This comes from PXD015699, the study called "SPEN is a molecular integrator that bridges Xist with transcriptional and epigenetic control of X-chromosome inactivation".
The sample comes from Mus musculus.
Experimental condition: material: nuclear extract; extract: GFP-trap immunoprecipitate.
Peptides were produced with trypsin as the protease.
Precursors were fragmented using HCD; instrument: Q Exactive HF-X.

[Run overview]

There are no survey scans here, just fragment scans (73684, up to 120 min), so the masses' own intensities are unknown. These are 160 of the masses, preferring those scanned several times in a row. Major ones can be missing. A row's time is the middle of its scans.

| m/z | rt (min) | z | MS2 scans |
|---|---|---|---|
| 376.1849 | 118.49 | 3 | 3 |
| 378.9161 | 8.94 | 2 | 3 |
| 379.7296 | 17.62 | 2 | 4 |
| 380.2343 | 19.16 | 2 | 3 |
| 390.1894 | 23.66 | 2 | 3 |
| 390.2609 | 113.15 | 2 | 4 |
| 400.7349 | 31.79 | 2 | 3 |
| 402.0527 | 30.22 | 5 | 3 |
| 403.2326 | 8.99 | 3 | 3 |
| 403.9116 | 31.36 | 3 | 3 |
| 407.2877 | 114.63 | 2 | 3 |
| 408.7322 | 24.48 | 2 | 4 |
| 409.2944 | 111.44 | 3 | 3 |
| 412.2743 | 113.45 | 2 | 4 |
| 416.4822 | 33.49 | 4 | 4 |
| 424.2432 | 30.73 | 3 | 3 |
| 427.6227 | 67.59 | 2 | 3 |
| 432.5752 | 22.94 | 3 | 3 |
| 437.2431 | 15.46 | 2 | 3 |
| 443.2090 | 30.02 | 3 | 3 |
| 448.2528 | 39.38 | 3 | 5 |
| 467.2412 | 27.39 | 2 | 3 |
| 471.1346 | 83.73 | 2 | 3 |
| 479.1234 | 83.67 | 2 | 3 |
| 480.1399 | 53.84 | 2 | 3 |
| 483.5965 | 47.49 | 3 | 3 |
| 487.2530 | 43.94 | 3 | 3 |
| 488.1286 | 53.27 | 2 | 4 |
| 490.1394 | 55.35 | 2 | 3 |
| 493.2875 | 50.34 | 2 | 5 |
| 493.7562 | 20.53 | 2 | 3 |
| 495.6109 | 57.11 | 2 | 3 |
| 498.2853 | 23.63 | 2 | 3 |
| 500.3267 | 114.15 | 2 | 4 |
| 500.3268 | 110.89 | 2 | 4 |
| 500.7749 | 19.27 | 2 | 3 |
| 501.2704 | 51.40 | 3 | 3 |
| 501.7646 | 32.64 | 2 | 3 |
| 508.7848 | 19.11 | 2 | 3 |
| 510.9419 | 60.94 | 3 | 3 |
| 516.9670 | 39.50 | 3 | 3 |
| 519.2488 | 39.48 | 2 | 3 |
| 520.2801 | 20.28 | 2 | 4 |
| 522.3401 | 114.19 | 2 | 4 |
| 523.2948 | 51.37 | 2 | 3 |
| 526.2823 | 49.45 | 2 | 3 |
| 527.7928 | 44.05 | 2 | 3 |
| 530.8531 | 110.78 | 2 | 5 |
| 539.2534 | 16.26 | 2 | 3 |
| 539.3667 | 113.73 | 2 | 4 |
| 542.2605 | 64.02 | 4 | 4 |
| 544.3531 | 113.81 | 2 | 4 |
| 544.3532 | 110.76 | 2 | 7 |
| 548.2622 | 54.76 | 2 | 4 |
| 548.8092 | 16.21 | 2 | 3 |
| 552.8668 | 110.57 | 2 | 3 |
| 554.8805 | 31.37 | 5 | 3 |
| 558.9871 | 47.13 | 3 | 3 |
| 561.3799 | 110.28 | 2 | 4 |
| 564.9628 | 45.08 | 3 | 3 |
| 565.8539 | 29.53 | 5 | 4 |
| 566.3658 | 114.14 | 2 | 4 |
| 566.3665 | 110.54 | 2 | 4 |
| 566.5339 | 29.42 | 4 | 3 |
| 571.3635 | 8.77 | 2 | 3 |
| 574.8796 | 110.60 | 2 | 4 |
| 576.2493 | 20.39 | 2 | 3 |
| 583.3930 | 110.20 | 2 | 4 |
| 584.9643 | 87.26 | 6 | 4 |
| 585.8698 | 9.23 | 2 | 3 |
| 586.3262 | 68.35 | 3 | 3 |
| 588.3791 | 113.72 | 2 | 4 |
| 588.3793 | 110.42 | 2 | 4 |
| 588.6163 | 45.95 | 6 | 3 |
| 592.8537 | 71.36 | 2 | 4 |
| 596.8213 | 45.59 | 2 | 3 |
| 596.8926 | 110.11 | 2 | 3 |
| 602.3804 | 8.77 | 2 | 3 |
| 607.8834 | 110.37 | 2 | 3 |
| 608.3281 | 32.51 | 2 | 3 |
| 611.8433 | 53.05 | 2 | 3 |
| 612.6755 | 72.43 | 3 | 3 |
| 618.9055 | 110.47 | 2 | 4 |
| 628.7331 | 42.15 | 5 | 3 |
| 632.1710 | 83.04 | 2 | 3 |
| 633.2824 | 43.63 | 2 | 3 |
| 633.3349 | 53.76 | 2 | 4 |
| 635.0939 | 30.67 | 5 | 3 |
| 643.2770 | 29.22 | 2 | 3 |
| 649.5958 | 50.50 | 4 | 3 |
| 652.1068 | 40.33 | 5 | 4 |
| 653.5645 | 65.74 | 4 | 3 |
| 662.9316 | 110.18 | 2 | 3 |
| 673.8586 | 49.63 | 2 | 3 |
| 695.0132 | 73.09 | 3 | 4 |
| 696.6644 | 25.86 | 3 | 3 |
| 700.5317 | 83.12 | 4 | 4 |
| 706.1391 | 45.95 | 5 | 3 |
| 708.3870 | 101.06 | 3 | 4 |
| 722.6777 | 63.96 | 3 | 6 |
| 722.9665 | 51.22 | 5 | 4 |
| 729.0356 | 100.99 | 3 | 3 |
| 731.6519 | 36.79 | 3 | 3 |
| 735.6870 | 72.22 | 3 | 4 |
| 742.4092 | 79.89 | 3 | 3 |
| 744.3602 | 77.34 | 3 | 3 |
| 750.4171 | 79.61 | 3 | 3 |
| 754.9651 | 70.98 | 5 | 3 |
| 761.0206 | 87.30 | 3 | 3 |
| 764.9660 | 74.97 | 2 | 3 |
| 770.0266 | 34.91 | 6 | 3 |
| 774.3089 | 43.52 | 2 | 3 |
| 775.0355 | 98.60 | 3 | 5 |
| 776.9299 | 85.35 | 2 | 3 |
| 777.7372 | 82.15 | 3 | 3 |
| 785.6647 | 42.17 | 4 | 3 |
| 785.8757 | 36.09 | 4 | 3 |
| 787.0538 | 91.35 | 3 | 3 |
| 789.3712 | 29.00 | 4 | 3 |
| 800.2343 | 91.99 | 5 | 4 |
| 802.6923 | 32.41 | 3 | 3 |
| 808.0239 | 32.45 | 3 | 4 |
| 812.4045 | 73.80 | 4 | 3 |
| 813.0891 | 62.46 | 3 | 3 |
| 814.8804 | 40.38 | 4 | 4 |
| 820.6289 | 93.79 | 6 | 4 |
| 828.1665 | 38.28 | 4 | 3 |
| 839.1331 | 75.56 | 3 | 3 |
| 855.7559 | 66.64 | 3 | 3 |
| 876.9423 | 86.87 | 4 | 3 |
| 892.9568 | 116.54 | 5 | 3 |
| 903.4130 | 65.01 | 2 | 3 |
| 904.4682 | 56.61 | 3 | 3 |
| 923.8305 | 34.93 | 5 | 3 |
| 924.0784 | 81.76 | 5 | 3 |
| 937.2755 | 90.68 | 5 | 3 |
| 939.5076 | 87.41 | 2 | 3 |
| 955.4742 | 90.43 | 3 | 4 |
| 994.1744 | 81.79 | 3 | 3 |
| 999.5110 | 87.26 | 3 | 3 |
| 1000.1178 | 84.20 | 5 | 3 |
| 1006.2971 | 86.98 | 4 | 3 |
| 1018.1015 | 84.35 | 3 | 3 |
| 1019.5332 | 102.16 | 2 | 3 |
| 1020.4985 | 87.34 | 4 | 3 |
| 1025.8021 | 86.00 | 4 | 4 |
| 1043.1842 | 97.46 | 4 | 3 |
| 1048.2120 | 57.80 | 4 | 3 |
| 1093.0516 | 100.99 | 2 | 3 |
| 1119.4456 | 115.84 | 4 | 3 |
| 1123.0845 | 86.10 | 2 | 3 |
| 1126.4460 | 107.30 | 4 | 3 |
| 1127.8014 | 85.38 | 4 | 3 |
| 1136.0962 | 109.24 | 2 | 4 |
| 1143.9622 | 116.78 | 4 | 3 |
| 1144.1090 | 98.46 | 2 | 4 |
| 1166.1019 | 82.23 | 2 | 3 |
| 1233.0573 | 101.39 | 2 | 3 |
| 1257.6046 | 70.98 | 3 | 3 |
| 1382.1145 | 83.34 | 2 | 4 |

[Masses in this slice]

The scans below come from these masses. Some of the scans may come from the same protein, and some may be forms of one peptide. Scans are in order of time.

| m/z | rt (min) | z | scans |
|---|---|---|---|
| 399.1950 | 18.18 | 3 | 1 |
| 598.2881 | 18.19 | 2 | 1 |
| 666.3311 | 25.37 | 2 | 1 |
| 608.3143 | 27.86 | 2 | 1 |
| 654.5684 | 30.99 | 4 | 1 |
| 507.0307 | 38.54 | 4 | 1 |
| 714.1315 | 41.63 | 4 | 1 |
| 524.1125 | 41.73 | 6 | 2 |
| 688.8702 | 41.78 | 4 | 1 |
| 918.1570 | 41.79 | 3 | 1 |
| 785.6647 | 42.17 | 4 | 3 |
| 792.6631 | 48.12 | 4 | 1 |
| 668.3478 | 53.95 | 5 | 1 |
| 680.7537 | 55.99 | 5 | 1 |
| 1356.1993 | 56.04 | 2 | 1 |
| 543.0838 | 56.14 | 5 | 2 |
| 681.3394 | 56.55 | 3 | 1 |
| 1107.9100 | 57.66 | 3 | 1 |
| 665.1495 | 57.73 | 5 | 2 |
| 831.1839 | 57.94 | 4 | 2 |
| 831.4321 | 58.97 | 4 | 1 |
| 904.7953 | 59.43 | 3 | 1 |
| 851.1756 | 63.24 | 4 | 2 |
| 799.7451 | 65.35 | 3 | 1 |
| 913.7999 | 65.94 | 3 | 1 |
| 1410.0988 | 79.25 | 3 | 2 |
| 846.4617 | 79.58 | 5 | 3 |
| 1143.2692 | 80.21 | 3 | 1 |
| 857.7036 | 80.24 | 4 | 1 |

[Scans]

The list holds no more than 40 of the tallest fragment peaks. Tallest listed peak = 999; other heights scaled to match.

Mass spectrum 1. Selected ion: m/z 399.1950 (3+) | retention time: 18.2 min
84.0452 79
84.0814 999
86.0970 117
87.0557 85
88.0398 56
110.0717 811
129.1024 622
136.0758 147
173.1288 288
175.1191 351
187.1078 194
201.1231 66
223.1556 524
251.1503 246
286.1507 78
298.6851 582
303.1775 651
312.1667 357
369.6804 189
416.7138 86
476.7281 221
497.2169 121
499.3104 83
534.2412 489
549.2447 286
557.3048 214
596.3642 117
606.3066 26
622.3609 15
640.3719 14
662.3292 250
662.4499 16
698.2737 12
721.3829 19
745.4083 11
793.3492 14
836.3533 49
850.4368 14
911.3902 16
Matches:
  KDVDDYERR - 99%
Peak assignments:
84.0814,K-NH3 immonium
534.2412,y8²⁺
312.1667,y4²⁺
175.1191,y1
476.7281,y7²⁺
369.6804,y5²⁺
136.0758,Y immonium
84.0452,E-H2O immonium
88.0398,D immonium
836.3533,y6-NH3

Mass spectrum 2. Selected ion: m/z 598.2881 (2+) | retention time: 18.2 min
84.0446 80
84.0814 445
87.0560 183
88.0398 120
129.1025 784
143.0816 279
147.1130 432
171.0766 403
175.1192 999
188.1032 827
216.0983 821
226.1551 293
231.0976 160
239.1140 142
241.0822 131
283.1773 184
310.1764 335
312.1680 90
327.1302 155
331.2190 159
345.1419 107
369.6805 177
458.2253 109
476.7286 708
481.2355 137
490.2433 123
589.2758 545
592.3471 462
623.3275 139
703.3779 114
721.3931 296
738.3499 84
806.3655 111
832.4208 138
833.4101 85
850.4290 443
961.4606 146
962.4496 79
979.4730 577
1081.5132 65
Matches:
  NTEEEGPKYK via the M+1 peak - 90%
  KDVDDYERR - 5%
More than one peptide fits the precursor and some of the fragments.
Peak assignments for the leading candidate:
188.1032,a2
216.0983,b2
129.1025,y1-H2O
979.4730,y8
589.2758,precursor-NH3²⁺
592.3471,y5
84.0814,K-NH3 immonium
850.4290,y7
147.1130,y1
310.1764,y2
721.3931,y6
226.1551,int PK
283.1773,int GPK
87.0560,a1
231.0976,int TE
327.1302,b3-H2O
961.4606,y8-H2O
832.4208,y7-H2O
481.2355,y8-H2O²⁺
490.2433,y8²⁺
703.3779,y6-H2O
345.1419,b3
833.4101,y7-NH3
84.0446,E-H2O immonium
962.4496,y8-NH3

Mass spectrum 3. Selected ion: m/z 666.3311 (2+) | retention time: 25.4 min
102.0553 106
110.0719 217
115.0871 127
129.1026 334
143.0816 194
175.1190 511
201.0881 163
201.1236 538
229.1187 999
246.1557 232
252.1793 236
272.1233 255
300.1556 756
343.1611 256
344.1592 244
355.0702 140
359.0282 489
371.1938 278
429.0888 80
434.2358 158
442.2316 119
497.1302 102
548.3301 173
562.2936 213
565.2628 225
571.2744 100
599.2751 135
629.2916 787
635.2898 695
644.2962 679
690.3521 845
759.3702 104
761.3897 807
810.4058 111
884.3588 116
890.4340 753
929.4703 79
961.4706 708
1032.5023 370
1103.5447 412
Matches:
  VEAAAEAGAQASTR - 99%
Peak assignments:
229.1187,b2
690.3521,y7
761.3897,y8
300.1556,b3
890.4340,y9
961.4706,y10
201.1236,a2
175.1190,y1
1103.5447,y12
1032.5023,y11
371.1938,b4
343.1611,int EAAA
272.1233,int EAA
562.2936,y5
143.0816,int AA
201.0881,int EA
434.2358,y4
115.0871,int AA-CO
442.2316,b5
102.0553,E immonium
571.2744,b6

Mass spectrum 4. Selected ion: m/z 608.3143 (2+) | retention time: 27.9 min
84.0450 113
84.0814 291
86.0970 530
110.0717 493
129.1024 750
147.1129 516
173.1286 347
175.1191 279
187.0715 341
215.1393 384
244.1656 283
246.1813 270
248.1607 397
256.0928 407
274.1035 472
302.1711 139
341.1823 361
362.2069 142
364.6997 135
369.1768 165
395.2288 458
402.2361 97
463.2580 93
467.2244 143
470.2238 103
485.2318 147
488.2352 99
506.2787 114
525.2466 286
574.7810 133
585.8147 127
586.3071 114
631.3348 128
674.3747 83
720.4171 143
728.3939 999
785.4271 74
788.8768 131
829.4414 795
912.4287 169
Matches:
  ADSITPTQSAPK - 99%
Peak assignments:
728.3939,y7
829.4414,y8
129.1024,y1-H2O
86.0970,L/I immonium
147.1129,y1
274.1035,b3
256.0928,b3-H2O
215.1393,int IT
187.0715,b2
84.0814,K-NH3 immonium
244.1656,y2
369.1768,b4-H2O
485.2318,int PTQSA
302.1711,int SIT
364.6997,y7²⁺
631.3348,y6
506.2787,y10-H2O²⁺
84.0450,Q-NH3 immonium
470.2238,b5-H2O
488.2352,b5
402.2361,y4
463.2580,y9-NH3²⁺

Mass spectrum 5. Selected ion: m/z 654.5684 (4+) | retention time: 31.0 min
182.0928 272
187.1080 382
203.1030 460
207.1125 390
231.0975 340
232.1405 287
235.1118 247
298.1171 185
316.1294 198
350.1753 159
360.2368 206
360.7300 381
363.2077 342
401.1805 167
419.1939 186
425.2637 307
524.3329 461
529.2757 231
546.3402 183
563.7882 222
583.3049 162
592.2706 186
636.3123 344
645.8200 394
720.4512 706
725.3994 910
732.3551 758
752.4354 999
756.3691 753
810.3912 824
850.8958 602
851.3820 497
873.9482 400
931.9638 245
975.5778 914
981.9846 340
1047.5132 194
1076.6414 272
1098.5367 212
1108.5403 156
Matches:
  SVYATMTDHESRSPAKEPVEQPR - 90%
Peak assignments:
725.3994,y6
810.3912,y21³⁺
732.3551,y19³⁺
873.9482,y15²⁺
187.1080,b2
363.2077,y6²⁺
981.9846,y17²⁺
529.2757,y4
1047.5132,y18²⁺
350.1753,b3

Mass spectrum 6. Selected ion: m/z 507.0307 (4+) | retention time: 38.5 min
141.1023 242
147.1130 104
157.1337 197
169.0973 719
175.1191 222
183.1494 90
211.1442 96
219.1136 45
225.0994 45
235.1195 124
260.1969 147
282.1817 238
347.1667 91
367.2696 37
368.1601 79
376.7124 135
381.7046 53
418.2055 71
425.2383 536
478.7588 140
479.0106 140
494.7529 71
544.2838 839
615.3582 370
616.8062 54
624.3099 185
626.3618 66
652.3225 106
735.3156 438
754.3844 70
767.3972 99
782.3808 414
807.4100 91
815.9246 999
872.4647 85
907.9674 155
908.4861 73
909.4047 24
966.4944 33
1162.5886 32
Matches:
  LPAIPTNRPSEPHAQLQR - 99%
Peak assignments:
815.9246,y14²⁺
544.2838,y14³⁺
169.0973,int PA
425.2383,y7²⁺
615.3582,y5
141.1023,int PA-CO
282.1817,b3
175.1191,y1
478.7588,y17⁴⁺
479.0106,y17⁴⁺ iso1
376.7124,y6²⁺
235.1195,int PH
767.3972,y13²⁺
211.1442,b2
807.4100,y14-NH3²⁺
183.1494,a2
872.4647,y15²⁺
1162.5886,y10

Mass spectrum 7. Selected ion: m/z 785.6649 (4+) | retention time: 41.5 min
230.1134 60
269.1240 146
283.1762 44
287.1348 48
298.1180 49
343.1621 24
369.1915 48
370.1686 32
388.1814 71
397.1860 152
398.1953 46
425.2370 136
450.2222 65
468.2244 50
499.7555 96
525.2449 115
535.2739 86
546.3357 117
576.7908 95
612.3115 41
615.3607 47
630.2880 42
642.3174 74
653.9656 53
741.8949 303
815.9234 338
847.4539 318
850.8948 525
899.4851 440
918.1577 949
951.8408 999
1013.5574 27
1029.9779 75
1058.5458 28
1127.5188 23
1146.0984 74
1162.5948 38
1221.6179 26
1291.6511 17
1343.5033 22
Against scan 6, the neutral mass is about 1114.54 Da heavier. The peaks in common include that scan's y5, y7²⁺, y10 and y14²⁺.
Matches:
  GTQTGGVEQTRLPAIPTNRPSEPHAQLQR - 60%
Peak assignments:
951.8408,y26³⁺
918.1577,y25³⁺
815.9234,y14²⁺
269.1240,b3-H2O
425.2370,y7²⁺
1146.0984,b22²⁺
388.1814,b4
230.1134,int TQ
287.1348,b3
615.3607,y5
1162.5948,y10
370.1686,b4-H2O
343.1621,int GGVE

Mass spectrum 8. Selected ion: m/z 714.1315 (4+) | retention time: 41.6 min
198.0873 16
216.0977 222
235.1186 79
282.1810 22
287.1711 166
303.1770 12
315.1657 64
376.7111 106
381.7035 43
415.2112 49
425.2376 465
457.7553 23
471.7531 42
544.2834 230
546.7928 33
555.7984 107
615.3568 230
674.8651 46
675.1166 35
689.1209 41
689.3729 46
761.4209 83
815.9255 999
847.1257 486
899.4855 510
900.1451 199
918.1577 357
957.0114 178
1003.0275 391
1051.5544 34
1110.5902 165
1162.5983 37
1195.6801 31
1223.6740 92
Relative to scan 6, the neutral mass is about 828.40 Da heavier. Recurring here: that scan's y5, y6²⁺, y7²⁺, y10, y14²⁺ and y14³⁺. Moved by the same mass: scan 6's b3 to 1110.5902 (b11 here).
Matches:
  TGGVEQTRLPAIPTNRPSEPHAQLQR - 99%
Peak assignments:
815.9255,y14²⁺
847.1257,y22³⁺
425.2376,y7²⁺
1003.0275,b19²⁺
918.1577,y25³⁺
544.2834,y14³⁺
615.3568,y5
216.0977,b3
287.1711,a4
1110.5902,b11
555.7984,b11²⁺
376.7111,y6²⁺
1223.6740,b12
761.4209,y20³⁺
235.1186,int PH
315.1657,b4
415.2112,b8²⁺
471.7531,b9²⁺
1162.5983,y10
1051.5544,b20²⁺
546.7928,b11-H2O²⁺
1195.6801,a12
282.1810,int LPA
198.0873,b3-H2O
303.1770,y2

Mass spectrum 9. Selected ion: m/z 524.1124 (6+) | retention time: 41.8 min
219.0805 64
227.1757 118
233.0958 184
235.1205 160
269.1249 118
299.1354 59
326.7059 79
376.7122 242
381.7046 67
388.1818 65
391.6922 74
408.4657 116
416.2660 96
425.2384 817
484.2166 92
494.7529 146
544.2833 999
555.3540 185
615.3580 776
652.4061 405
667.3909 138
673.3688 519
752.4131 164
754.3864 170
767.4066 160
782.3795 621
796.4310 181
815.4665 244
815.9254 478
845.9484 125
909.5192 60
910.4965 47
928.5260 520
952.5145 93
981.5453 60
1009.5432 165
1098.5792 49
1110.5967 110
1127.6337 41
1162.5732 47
Against scan 8, the neutral mass is about 286.13 Da heavier. Recurring here: scan 8's y5, y6²⁺, y7²⁺, y10, y14²⁺ and y14³⁺.
Matches:
  GTQTGGVEQTRLPAIPTNRPSEPHAQLQR - 90%
Peak assignments:
544.2833,y14³⁺
425.2384,y7²⁺
615.3580,y5
815.9254,y14²⁺
376.7122,y6²⁺
752.4131,y6
235.1205,int PH
767.4066,y13²⁺
845.9484,b17-NH3²⁺
269.1249,b3-H2O
416.2660,y3
484.2166,b6-H2O
388.1818,b4
1162.5732,y10

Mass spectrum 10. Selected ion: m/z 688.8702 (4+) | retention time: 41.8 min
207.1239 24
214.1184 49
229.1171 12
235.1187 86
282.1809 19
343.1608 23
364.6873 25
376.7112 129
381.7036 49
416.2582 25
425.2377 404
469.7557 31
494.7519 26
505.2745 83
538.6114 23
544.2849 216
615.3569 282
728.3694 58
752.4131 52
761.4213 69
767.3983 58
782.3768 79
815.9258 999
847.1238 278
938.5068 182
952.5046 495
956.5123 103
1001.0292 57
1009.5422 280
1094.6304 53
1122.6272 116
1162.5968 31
Relative to scan 8, this peptide measures about 101.05 Da lighter. The peaks in common include that scan's y5, y6²⁺, y7²⁺, y10, y14²⁺, y14³⁺, y20³⁺ and y22³⁺. Shifted by that mass, divided by the ion's charge: that scan's b4 to 214.1184 (b3 here), b8²⁺ to 364.6873 (b7²⁺ here), b11 to 1009.5422 (b10 here), b11²⁺ to 505.2745 (b10²⁺ here), b12 to 1122.6272 (b11 here).
Matches:
  GGVEQTRLPAIPTNRPSEPHAQLQR - 99%
Peak assignments:
815.9258,y14²⁺
952.5046,b18²⁺
425.2377,y7²⁺
615.3569,y5
1009.5422,b10
847.1238,y22³⁺
544.2849,y14³⁺
938.5068,b9
376.7112,y6²⁺
1122.6272,b11
956.5123,y17²⁺
235.1187,int PH
505.2745,b10²⁺
761.4213,y20³⁺
767.3983,y13²⁺
728.3694,b7
1001.0292,b19²⁺
1094.6304,a11
752.4131,y6
214.1184,b3
1162.5968,y10
469.7557,b9²⁺
364.6873,b7²⁺
416.2582,y3
207.1239,int PH-CO
343.1608,b4
282.1809,int LPA
229.1171,int VE

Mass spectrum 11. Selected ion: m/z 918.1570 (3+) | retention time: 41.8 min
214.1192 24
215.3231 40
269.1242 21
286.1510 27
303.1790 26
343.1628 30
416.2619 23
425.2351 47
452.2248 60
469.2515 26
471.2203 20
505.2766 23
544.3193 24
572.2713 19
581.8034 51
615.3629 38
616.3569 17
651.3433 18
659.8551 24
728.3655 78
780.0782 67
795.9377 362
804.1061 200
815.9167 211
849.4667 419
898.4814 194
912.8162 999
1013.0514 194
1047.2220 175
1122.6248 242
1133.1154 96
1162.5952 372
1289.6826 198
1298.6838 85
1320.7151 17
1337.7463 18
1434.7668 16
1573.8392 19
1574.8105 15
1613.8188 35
Same neutral mass as scan 10, at another charge and at about the same time. The peaks in common include that scan's b7, b10²⁺, b11, y3, y5, y7²⁺, y10 and y14²⁺.
Matches:
  GGVEQTRLPAIPTNRPSEPHAQLQR - 99%
Peak assignments:
849.4667,y7
1162.5952,y10
795.9377,b15²⁺
1122.6248,b11
815.9167,y14²⁺
1289.6826,b24²⁺
1013.0514,y18²⁺
1133.1154,y20-NH3²⁺
728.3655,b7
581.8034,y10²⁺
425.2351,y7²⁺
615.3629,y5
1613.8188,y14-NH3
343.1628,b4
286.1510,y2-NH3
469.2515,int PTNR
303.1790,y2
214.1192,b3
659.8551,y11²⁺
544.3193,y4
505.2766,b10²⁺
416.2619,y3
471.2203,b5
1573.8392,b15-NH3
572.2713,b6
651.3433,y11-NH3²⁺
1320.7151,b13
1434.7668,b14

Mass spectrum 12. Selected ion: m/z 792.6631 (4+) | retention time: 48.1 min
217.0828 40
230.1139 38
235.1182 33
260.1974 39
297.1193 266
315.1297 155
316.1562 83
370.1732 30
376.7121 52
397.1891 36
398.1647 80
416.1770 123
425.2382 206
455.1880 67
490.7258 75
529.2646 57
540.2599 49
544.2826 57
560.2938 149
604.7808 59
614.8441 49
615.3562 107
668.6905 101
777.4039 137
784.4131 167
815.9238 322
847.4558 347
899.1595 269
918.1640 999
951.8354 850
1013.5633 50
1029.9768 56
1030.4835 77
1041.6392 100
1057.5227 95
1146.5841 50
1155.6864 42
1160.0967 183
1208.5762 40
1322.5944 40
Matches:
  (fo)-GTQTGGVEQTRLPAIPTNRPSEPHAQLQR - 35%
Peak assignments:
918.1640,y25³⁺
951.8354,y26³⁺
815.9238,y14²⁺
899.1595,y24³⁺
297.1193,b3-H2O
425.2382,y7²⁺
1160.0967,b22²⁺
315.1297,b3
416.1770,b4
615.3562,y5
398.1647,b4-H2O
455.1880,b5-H2O
544.2826,y14³⁺
376.7121,y6²⁺
217.0828,int SE
230.1139,int TQ
235.1182,int PH

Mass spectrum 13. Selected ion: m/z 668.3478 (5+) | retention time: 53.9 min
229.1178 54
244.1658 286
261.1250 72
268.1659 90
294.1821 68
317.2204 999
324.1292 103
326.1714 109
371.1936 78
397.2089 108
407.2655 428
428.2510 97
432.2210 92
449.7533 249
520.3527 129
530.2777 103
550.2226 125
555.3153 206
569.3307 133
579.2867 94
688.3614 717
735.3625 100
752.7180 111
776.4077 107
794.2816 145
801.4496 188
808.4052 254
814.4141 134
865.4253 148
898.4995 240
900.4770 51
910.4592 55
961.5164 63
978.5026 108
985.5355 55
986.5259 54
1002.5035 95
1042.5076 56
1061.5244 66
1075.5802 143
Matches:
  APVETAQPAHPSPVSVSM(ox)KPDLPSPLSSQAAPK - 90%
Peak assignments:
688.3614,y7
244.1658,y2
449.7533,y9²⁺
898.4995,y9
801.4496,y8
752.7180,b22³⁺
326.1714,int PVE
397.2089,b4
978.5026,y19²⁺
735.3625,b15²⁺
1002.5035,b10
268.1659,b3
371.1936,int SPVS
985.5355,y10

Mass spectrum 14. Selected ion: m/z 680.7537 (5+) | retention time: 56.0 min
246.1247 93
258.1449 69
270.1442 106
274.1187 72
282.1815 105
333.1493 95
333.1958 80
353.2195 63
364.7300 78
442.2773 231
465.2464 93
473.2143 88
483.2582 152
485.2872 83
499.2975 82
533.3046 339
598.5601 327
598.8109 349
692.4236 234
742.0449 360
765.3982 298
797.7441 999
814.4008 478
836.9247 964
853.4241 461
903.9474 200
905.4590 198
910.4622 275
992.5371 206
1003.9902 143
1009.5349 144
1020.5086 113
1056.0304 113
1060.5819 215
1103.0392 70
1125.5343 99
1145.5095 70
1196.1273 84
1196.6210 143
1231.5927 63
Matches:
  VGTPQPATTGVPALATQHPPEEEVHYHLPVAR - 90%
Peak assignments:
797.7441,y21³⁺
836.9247,y14²⁺
765.3982,y20³⁺
910.4622,b10
692.4236,y6
442.2773,y4
992.5371,y8
905.4590,y15²⁺
483.2582,b5
1009.5349,b11
1196.6210,y21²⁺ iso1
270.1442,int PAT
282.1815,int PAL
465.2464,b5-H2O
1196.1273,y21²⁺
258.1449,b3
353.2195,int PALA

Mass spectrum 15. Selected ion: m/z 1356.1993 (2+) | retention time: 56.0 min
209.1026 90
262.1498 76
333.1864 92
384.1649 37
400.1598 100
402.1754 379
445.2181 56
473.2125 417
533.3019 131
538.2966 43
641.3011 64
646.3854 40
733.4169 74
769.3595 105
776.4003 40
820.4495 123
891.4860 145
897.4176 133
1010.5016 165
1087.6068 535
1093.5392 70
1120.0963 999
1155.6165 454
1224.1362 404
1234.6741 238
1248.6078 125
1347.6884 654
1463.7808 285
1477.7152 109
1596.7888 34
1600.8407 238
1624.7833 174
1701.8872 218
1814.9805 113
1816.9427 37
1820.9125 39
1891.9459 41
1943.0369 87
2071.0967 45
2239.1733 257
Matches:
  TYHAPAQQLTHTQFPVASSISLASR - 99%
Peak assignments:
1120.0963,y21²⁺
1347.6884,precursor-NH3²⁺
1087.6068,y11
1155.6165,y22²⁺
473.2125,b4
1224.1362,y23²⁺
402.1754,b3
1463.7808,y14
2239.1733,y21
1600.8407,y15
1234.6741,y12
1701.8872,y16
1624.7833,b14
1010.5016,b9
891.4860,y9
897.4176,b8
533.3019,y5
1248.6078,b11
820.4495,y8
1814.9805,y17
1477.7152,b13
769.3595,b7
333.1864,y3
209.1026,int HA
1943.0369,y18
262.1498,y2
733.4169,y7
1093.5392,b10-H2O
641.3011,b6
445.2181,a4
2071.0967,y19
538.2966,int PAQQL
1891.9459,b17
646.3854,y6
1820.9125,b16
384.1649,b3-H2O
1596.7888,a14

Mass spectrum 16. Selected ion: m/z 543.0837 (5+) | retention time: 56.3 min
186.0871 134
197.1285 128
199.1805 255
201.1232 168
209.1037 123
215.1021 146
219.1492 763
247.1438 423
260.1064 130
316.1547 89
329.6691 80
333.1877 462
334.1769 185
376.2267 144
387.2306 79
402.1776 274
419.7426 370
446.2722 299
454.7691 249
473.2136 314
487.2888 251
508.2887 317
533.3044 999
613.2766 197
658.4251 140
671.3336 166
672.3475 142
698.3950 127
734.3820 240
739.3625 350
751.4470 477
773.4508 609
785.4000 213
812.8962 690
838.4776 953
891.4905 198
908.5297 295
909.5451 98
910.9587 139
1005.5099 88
Same neutral mass as scan 15, at another charge and at about the same time. The peaks in common include scan 15's b3, b4, y3, y5 and y9.
Matches:
  TYHAPAQQLTHTQFPVASSISLASR - 90%
Peak assignments:
533.3044,y5
812.8962,b14²⁺
333.1877,y3
739.3625,b13²⁺
473.2136,b4
446.2722,y4
402.1776,b3
891.4905,y9
910.9587,b16²⁺

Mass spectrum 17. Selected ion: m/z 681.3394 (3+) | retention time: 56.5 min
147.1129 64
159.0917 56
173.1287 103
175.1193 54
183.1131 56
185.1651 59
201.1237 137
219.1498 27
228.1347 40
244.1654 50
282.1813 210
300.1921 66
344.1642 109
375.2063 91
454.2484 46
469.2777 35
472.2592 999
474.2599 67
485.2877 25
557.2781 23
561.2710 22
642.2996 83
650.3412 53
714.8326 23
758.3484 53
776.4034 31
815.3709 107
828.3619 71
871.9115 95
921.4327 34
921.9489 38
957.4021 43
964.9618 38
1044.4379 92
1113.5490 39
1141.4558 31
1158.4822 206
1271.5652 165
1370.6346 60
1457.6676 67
Matches:
  LSVLNSEGEPSRWDPPMK - 99%
Peak assignments:
472.2592,y4
282.1813,b3-H2O
201.1237,b2
815.3709,y14²⁺
173.1287,a2
871.9115,y15²⁺
375.2063,y3
642.2996,int PSRWD
300.1921,b3
147.1129,y1
159.0917,W immonium
183.1131,b2-H2O
758.3484,y13²⁺
454.2484,y4-H2O
228.1347,int LN
1113.5490,b11
964.9618,y17²⁺
557.2781,y9²⁺
714.8326,y12²⁺

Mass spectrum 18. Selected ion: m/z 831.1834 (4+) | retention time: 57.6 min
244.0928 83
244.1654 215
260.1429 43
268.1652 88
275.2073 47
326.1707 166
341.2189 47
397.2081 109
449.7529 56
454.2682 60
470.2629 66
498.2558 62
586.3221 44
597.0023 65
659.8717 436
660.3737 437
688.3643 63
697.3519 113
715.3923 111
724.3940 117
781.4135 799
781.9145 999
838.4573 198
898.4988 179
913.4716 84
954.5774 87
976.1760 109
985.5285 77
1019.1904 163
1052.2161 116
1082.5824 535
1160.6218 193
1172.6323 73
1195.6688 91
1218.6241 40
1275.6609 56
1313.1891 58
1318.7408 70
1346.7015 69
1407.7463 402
Relative to scan 13, this peptide measures about 16.00 Da lighter. Recurring here: that scan's b3, b4, y2, y7, y9, y9²⁺ and y10.
Matches:
  APVETAQPAHPSPVSVSMKPDLPSPLSSQAAPK - 90%
Peak assignments:
1082.5824,y11
1407.7463,y14
244.1654,y2
1160.6218,y23²⁺
898.4988,y9
326.1707,int PVE
697.3519,b7
397.2081,b4
1195.6688,y12
268.1652,b3
985.5285,y10
470.2629,a5
688.3643,y7
498.2558,b5
454.2682,int KPDL
1313.1891,y26²⁺
449.7529,y9²⁺

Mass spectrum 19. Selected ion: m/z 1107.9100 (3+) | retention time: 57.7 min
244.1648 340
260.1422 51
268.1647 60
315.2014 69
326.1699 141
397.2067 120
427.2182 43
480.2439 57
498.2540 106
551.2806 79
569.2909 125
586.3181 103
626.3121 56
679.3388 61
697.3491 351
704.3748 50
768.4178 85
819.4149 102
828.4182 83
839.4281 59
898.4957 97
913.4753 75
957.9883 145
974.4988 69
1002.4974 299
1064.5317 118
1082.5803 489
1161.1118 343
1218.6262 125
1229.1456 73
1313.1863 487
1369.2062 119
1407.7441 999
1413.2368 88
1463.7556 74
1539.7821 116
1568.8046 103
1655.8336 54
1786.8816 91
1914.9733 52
The same neutral mass as scan 18, in a different charge state and at about the same time. Shared peaks include that scan's b4, b5, b7, y2, y9, y11, y14 and y26²⁺.
Matches:
  APVETAQPAHPSPVSVSMKPDLPSPLSSQAAPK - 90%
Peak assignments:
1407.7441,y14
1082.5803,y11
1313.1863,y26²⁺
697.3491,b7
244.1648,y2
1002.4974,b10
957.9883,b19²⁺
326.1699,int PVE
569.2909,b6
397.2067,b4
1539.7821,b31²⁺
498.2540,b5
1568.8046,b16
819.4149,b17-H2O²⁺
898.4957,y9
1786.8816,b18
768.4178,y15²⁺
828.4182,b17²⁺
551.2806,b6-H2O
1229.1456,y24²⁺
974.4988,a10
315.2014,y3
679.3388,b7-H2O
268.1647,b3
480.2439,b5-H2O
626.3121,int PVETAQ
1655.8336,b17
1914.9733,b19
260.1422,int MK
704.3748,y14²⁺
427.2182,int PVET

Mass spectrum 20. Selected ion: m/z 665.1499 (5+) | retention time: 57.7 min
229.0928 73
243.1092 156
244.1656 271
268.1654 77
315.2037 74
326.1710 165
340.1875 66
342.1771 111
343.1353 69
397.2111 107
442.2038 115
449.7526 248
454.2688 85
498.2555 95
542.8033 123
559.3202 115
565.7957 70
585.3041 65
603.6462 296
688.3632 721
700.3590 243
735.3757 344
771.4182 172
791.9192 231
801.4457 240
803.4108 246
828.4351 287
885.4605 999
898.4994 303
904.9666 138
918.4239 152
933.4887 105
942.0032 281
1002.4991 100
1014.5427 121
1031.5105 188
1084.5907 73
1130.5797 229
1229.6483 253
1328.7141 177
The same neutral mass as scan 19, at another charge and at about the same time. Shared peaks include that scan's b3, b4, b5, b10, y2, y3 and y9.
Matches:
  APVETAQPAHPSPVSVSMKPDLPSPLSSQAAPK - 90%
Peak assignments:
688.3632,y7
735.3757,b15²⁺
898.4994,y9
244.1656,y2
449.7526,y9²⁺
801.4457,y8
326.1710,int PVE
397.2111,b4
1002.4991,b10
498.2555,b5
454.2688,int KPDL
268.1654,b3
315.2037,y3
585.3041,y17³⁺

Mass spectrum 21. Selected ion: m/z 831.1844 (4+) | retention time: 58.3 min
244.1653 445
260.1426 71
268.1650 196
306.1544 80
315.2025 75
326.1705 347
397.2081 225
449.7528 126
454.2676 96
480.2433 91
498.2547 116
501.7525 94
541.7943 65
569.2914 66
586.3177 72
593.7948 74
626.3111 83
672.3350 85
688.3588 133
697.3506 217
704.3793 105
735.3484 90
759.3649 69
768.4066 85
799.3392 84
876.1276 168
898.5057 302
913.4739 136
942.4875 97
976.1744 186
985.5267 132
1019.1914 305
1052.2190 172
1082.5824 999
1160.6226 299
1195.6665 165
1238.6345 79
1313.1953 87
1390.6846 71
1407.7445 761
The same neutral mass as scan 19, at another charge. Recurring here: scan 19's b7, y2, y3, y9, y11, y14, y14²⁺ and y26²⁺.
Matches:
  APVETAQPAHPSPVSVSMKPDLPSPLSSQAAPK - 90%
Peak assignments:
1082.5824,y11
1407.7445,y14
244.1653,y2
326.1705,int PVE
898.5057,y9
1160.6226,y23²⁺
397.2081,b4
697.3506,b7
268.1650,b3
1195.6665,y12
688.3588,y7
985.5267,y10
449.7528,y9²⁺
498.2547,b5
704.3793,y14²⁺
454.2676,int KPDL
501.7525,b10²⁺
480.2433,b5-H2O
1313.1953,y26²⁺
626.3111,int PVETAQ
306.1544,int PAH
315.2025,y3
593.7948,b12²⁺
260.1426,int MK
569.2914,b6
541.7943,y11²⁺

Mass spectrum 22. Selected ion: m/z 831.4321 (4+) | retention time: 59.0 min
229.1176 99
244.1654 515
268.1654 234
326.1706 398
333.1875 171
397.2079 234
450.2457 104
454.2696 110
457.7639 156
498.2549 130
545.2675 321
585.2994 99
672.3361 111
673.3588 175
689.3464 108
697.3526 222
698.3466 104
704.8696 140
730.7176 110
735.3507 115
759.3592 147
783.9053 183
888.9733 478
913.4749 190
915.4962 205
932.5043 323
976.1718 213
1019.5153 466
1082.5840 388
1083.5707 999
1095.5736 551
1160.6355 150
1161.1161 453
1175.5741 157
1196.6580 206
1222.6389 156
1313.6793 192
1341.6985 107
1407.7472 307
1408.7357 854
Against scan 20, this peptide measures about 0.99 Da heavier. Recurring here: scan 20's b3, b4, b5 and y2. Moved by the same mass, divided by the ion's charge: that scan's y7 to 689.3464, y9²⁺ to 450.2457.
Matches:
  APVETAQPAHPSPVSVSMKPDLPSPLSSQ(deam)AAPK - 80%
Peak assignments:
1083.5707,y11
1408.7357,y14
244.1654,y2
1161.1161,y23²⁺
326.1706,int PVE
397.2079,b4
268.1654,b3
697.3526,b7
976.1718,y29³⁺
1196.6580,y12
1313.6793,y26²⁺
704.8696,y14²⁺
498.2549,b5
454.2696,int KPDL
689.3464,y7
450.2457,y9²⁺
229.1176,int VE

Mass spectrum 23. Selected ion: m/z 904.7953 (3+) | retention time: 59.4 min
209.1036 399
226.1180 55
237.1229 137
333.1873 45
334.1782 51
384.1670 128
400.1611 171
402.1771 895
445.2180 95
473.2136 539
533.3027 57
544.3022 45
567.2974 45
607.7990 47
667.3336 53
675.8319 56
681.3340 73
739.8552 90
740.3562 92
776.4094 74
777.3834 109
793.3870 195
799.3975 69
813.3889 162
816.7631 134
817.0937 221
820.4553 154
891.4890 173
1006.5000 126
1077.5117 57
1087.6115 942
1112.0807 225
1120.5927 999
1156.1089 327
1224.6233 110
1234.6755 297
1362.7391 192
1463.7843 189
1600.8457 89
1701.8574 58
Matches:
  TYHAPAQ(deam)QLTHTQFPVASSISLASR - 50%
  TYHAPAQQ(deam)LTHTQFPVASSISLASR - 45%
Positional isomers that this scan does not fully resolve.
Peak assignments for the leading candidate:
1120.5927,y21²⁺
1087.6115,y11
402.1771,b3
473.2136,b4
209.1036,int HA
1156.1089,y22²⁺
1234.6755,y12
1112.0807,y21-NH3²⁺
817.0937,y23³⁺ iso1
1362.7391,y13
1463.7843,y14
891.4890,y9
813.3889,b14²⁺
820.4553,y8
237.1229,a2
816.7631,y23³⁺
384.1670,b3-H2O
1224.6233,y23²⁺
445.2180,a4
740.3562,b13²⁺ iso1
739.8552,b13²⁺
1600.8457,y15
533.3027,y5
675.8319,b12²⁺
544.3022,y11²⁺
333.1873,y3

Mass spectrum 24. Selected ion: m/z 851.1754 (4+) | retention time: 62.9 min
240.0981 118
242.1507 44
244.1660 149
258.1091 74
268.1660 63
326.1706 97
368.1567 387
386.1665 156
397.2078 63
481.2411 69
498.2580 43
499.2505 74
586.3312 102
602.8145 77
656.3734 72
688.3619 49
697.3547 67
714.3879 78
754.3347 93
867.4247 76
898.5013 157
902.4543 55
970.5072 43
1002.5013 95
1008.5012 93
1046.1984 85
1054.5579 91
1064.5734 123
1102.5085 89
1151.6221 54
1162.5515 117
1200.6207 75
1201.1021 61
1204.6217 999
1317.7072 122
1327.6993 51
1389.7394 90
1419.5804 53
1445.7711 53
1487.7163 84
Against scan 20, this peptide measures about 79.96 Da heavier. The peaks in common include that scan's b3, b4, b5, b10, y2, y7 and y9.
Matches:
  APVETAQPAHPSPVSVSMKPDLPS(ph)PLSSQAAPK - 85%
Peak assignments:
898.5013,y9
244.1660,y2
1064.5734,y11-H3PO4
1162.5515,y11
326.1706,int PVE
1002.5013,b10
1389.7394,y14-H3PO4
1487.7163,y14
697.3547,b7
268.1660,b3
397.2078,b4
902.4543,y26³⁺
1151.6221,y23-H3PO4²⁺
688.3619,y7
498.2580,b5

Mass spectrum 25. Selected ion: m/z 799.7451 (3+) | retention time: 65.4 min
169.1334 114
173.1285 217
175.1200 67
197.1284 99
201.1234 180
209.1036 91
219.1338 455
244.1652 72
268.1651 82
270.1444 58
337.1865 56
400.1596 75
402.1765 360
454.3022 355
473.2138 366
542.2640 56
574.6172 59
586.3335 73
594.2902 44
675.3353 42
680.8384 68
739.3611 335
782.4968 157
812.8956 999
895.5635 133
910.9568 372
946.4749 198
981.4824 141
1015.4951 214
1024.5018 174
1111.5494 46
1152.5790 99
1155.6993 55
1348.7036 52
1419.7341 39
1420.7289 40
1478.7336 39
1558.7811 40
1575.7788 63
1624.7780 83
Against scan 16, this peptide measures about 314.17 Da lighter. The peaks in common include that scan's b3, b4, b13²⁺, b14²⁺ and b16²⁺. Moved by the same mass: scan 16's y5 to 219.1338 (y2 here).
Matches:
  TYHAPAQQLTHTQFPVASSISL - 90%
Peak assignments:
812.8956,b14²⁺
219.1338,y2
910.9568,b16²⁺
473.2138,b4
402.1765,b3
739.3611,b13²⁺
946.4749,b17²⁺
201.1234,y2-H2O
1024.5018,b19-H2O²⁺
981.4824,b18-NH3²⁺
169.1334,int PV-CO
197.1284,int PV
209.1036,int HA
1624.7780,b14
268.1651,int PVA
1111.5494,b10
675.3353,b12²⁺

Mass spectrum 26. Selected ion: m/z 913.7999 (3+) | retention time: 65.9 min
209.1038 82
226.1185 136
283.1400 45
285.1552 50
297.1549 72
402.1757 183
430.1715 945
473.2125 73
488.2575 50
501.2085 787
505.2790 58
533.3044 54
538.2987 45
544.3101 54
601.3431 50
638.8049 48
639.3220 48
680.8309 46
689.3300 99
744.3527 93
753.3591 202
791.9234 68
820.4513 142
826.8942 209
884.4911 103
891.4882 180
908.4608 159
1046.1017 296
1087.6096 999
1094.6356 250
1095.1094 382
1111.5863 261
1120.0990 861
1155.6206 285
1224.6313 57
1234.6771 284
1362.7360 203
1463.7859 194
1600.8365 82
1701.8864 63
Matches:
  (fo)-TYHAPAQQLTHTQFPVASSISLASR - 35%
Peak assignments:
1087.6096,y11
430.1715,b3
1120.0990,y21²⁺
501.2085,b4
1155.6206,y22²⁺
1234.6771,y12
1111.5863,y21-NH3²⁺
826.8942,b14²⁺
1362.7360,y13
753.3591,b13²⁺
1463.7859,y14
402.1757,a3
891.4882,y9
820.4513,y8
689.3300,b12²⁺
744.3527,b13-H2O²⁺
209.1038,int HA
1600.8365,y15
473.2125,a4
297.1549,int PAQ
791.9234,y15-H2O²⁺
1701.8864,y16
544.3101,y11²⁺
533.3044,y5
638.8049,b11²⁺
538.2987,int PAQQL

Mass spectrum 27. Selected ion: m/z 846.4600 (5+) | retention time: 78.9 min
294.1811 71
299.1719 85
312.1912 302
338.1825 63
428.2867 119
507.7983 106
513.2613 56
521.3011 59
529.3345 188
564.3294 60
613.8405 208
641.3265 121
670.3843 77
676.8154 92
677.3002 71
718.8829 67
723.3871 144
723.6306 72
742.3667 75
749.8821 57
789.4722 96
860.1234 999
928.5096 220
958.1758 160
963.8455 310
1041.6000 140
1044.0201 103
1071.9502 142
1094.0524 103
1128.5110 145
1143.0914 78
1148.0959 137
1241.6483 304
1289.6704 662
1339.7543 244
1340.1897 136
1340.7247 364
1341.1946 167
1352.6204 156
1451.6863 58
Matches:
  ILTVTPSSQ(deam)LQGLPLTPPVVVTHGVQIVHSSGELFQEYR - 70%
  ILTVTPSSQLQ(deam)GLPLTPPVVVTHGVQIVHSSGELFQEYR - 5%
Positional isomers that this scan does not fully resolve.
Peak assignments for the leading candidate:
860.1234,y23³⁺
1289.6704,y23²⁺
963.8455,y26³⁺
312.1912,int PLT
1339.7543,b13
928.5096,b9
1352.6204,y11
1128.5110,y9
1041.6000,b10
1340.1897,y24²⁺
1044.0201,y18²⁺
676.8154,y11²⁺
299.1719,int LQG
1143.0914,y20²⁺
742.3667,y5
294.1811,int PPV
338.1825,y2
1451.6863,y12

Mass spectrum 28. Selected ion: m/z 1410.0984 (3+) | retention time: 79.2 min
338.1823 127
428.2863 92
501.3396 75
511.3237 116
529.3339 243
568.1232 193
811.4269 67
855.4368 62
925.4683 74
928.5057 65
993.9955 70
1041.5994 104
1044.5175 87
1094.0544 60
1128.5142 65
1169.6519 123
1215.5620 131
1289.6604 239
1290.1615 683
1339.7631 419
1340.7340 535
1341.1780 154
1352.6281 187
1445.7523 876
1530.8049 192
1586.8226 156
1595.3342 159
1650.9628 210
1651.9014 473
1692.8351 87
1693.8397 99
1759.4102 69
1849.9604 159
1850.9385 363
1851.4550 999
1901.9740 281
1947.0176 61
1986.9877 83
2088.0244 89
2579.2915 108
Matches:
  ILTVTPSSQLQGLPLTPPVVVTHGVQ(deam)IVHSSGELFQEYR - 70%
Peak assignments:
1851.4550,y34²⁺ iso1
1445.7523,y26²⁺
1290.1615,y23²⁺
1850.9385,y34²⁺
1530.8049,y28²⁺
1352.6281,y11
1215.5620,y10
338.1823,y2
2579.2915,y23
1693.8397,y14
2088.0244,y18
1044.5175,y18²⁺
1986.9877,y17
925.4683,y16²⁺
993.9955,y17²⁺
1128.5142,y9
855.4368,y6
1094.0544,y19²⁺

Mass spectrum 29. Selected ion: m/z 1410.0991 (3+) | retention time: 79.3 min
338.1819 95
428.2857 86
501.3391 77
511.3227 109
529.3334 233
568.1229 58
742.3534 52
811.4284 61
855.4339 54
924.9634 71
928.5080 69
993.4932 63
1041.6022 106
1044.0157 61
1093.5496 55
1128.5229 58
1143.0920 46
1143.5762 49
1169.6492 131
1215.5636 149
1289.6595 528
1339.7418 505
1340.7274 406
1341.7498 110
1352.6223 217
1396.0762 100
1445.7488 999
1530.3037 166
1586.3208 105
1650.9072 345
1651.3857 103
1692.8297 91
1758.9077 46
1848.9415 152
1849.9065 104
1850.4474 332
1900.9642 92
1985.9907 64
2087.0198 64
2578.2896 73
Matches:
  ILTVTPSSQLQ(deam)GLPLTPPVVVTHGVQIVHSSGELFQEYR - 40%
  ILTVTPSSQLQGLPLTPPVVVTHGVQIVHSSGELFQEYR via the M+1 peak - 25%
  ILTVTPSSQ(deam)LQGLPLTPPVVVTHGVQIVHSSGELFQEYR - 20%
Peak assignments for the leading candidate:
1289.6595,y23²⁺
1339.7418,b13
1650.9072,b16
1352.6223,y11
1530.3037,y28²⁺
1848.9415,y16
1215.5636,y10
1169.6492,b11
1586.3208,y29-NH3²⁺
1651.3857,y30²⁺
338.1819,y2
1692.8297,y14
924.9634,y16²⁺
2087.0198,y18
1985.9907,y17
993.4932,y17²⁺
1044.0157,y18²⁺
1128.5229,y9
1093.5496,y19²⁺
855.4339,y6
742.3534,y5
1143.0920,y20²⁺
1758.9077,y32²⁺

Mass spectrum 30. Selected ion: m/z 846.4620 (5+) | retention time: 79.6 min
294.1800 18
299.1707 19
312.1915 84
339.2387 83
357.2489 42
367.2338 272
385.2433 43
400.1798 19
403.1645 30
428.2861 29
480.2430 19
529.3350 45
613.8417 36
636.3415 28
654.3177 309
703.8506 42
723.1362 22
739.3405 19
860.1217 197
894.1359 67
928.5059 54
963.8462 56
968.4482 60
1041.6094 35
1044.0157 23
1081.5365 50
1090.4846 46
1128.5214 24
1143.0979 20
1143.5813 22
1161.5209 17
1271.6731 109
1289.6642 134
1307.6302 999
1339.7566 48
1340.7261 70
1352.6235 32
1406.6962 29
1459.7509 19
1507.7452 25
Matches:
  ILTVTPSSQLQGLPLTPPVVVTHGVQIVHSSGELFQEYR via the M+1 peak - 50%
  ILTVTPSSQ(deam)LQGLPLTPPVVVTHGVQIVHSSGELFQEYR - 10%
The extra dalton could be deamidation or an isotope peak.
Peak assignments for the leading candidate:
860.1217,y23³⁺
1289.6642,y23²⁺
963.8462,y26³⁺
1352.6235,y11
1128.5214,y9
1044.0157,y18²⁺
1143.0979,y20²⁺

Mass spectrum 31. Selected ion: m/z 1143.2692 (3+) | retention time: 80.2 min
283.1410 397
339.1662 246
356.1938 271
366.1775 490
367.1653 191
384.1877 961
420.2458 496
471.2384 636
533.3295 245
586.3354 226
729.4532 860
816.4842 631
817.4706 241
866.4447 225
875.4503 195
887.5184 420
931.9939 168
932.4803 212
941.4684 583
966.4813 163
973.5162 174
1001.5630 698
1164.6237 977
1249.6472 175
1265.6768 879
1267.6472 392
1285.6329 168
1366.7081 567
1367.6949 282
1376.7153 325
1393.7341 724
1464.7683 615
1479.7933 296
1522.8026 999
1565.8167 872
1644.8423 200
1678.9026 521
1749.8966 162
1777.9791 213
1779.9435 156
Matches:
  GPQTPSAFANVAAHSTLVLTAQTYNASPVISSVK - 90%
Peak assignments:
1522.8026,y30²⁺
1164.6237,y11
384.1877,b4
1265.6768,y12
1565.8167,y15
729.4532,y7
1393.7341,y13
1001.5630,y10
816.4842,y8
1464.7683,y14
1678.9026,y16
420.2458,y4
366.1775,b4-H2O
887.5184,y9
283.1410,b3
1376.7153,y13-NH3
356.1938,a4
533.3295,y5
866.4447,b18-H2O²⁺
1777.9791,y17
875.4503,b18²⁺
367.1653,b4-NH3
973.5162,b20-H2O²⁺
931.9939,b19²⁺
1749.8966,b18

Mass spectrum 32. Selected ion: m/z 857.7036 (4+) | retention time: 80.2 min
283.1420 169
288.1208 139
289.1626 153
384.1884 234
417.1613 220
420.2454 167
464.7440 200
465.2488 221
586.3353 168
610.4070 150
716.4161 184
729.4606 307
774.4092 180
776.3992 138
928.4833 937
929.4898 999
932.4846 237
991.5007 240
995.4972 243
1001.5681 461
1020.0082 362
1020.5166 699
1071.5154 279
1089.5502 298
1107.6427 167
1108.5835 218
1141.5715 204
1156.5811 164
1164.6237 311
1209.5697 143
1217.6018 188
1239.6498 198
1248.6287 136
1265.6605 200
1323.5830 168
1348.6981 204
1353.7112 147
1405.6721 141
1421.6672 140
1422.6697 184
Same neutral mass as scan 31, at another charge and at about the same time. Shared peaks include that scan's b3, b4, y4, y7, y10, y11 and y12.
Matches:
  GPQTPSAFANVAAHSTLVLTAQTYNASPVISSVK - 90%
Peak assignments:
1001.5681,y10
1164.6237,y11
729.4606,y7
384.1884,b4
1108.5835,y21²⁺
1141.5715,b12
1265.6605,y12
774.4092,y15-H2O²⁺
283.1420,b3
420.2454,y4
1248.6287,y12-NH3

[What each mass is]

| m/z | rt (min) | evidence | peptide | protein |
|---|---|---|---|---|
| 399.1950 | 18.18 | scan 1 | KDVDDYERR | Spen |
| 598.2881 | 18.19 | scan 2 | NTEEEGPKYK via the M+1 peak | - |
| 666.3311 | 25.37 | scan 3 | VEAAAEAGAQASTR | Spen |
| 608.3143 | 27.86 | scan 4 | ADSITPTQSAPK | Spen |
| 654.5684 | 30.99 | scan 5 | SVYATMTDHESRSPAKEPVEQPR | Spen |
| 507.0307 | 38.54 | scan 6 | LPAIPTNRPSEPHAQLQR | Spen |
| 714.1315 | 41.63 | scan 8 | TGGVEQTRLPAIPTNRPSEPHAQLQR | Spen |
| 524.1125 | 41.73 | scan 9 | GTQTGGVEQTRLPAIPTNRPSEPHAQLQR | Spen |
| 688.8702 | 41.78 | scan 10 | GGVEQTRLPAIPTNRPSEPHAQLQR | Spen |
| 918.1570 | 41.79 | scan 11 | GGVEQTRLPAIPTNRPSEPHAQLQR | Spen |
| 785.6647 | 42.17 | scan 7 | GTQTGGVEQTRLPAIPTNRPSEPHAQLQR (uncertain) | Spen, if the peptide is right |
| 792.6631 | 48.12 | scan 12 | (fo)-GTQTGGVEQTRLPAIPTNRPSEPHAQLQR (only a guess) | Spen, if the peptide is right |
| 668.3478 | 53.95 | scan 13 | APVETAQPAHPSPVSVSM(ox)KPDLPSPLSSQAAPK | Spen |
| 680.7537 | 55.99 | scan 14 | VGTPQPATTGVPALATQHPPEEEVHYHLPVAR | Spen |
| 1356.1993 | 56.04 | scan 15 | TYHAPAQQLTHTQFPVASSISLASR | Spen |
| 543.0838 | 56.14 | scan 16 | TYHAPAQQLTHTQFPVASSISLASR | Spen |
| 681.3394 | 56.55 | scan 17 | LSVLNSEGEPSRWDPPMK | Spen |
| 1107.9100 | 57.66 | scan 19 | APVETAQPAHPSPVSVSMKPDLPSPLSSQAAPK | Spen |
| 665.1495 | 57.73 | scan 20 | APVETAQPAHPSPVSVSMKPDLPSPLSSQAAPK | Spen |
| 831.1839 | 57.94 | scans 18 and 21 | APVETAQPAHPSPVSVSMKPDLPSPLSSQAAPK | Spen |
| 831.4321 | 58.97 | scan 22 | APVETAQPAHPSPVSVSMKPDLPSPLSSQ(deam)AAPK (uncertain) | Spen, if the peptide is right |
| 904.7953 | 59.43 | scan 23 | TYHAPAQ(deam)QLTHTQFPVASSISLASR (site uncertain) | Spen |
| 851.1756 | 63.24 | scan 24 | APVETAQPAHPSPVSVSMKPDLPS(ph)PLSSQAAPK | Spen |
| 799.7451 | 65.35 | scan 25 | TYHAPAQQLTHTQFPVASSISL | Spen |
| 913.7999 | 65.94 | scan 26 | (fo)-TYHAPAQQLTHTQFPVASSISLASR (only a guess) | Spen, if the peptide is right |
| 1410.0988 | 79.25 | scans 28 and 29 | ILTVTPSSQLQGLPLTPPVVVTHGVQ(deam)IVHSSGELFQEYR (uncertain) | Spen, if the peptide is right |
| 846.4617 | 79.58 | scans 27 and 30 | ILTVTPSSQ(deam)LQGLPLTPPVVVTHGVQIVHSSGELFQEYR (uncertain) | Spen, if the peptide is right |
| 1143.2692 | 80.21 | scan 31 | GPQTPSAFANVAAHSTLVLTAQTYNASPVISSVK | Spen |
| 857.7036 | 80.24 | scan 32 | GPQTPSAFANVAAHSTLVLTAQTYNASPVISSVK | Spen |

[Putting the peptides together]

- Scans 1, 3, 4, 5, 6, 8, 9, 10, 11, 13, 14, 15, 16, 17, 18, 19, 20, 21, 23, 24, 25, 29, 31 and 32: 15 peptides of Msx2-interacting protein (Spen, Q62504). These scans cover residues 1212-1220, 1343-1360, 1924-1946, 2024-2037, 2833-2878, 3112-3143, 3242-3280, 3286-3310 and 3373-3434 of its 3644 residues. Scans 7, 12, 22, 26, 27, 28 and 30 may belong here too.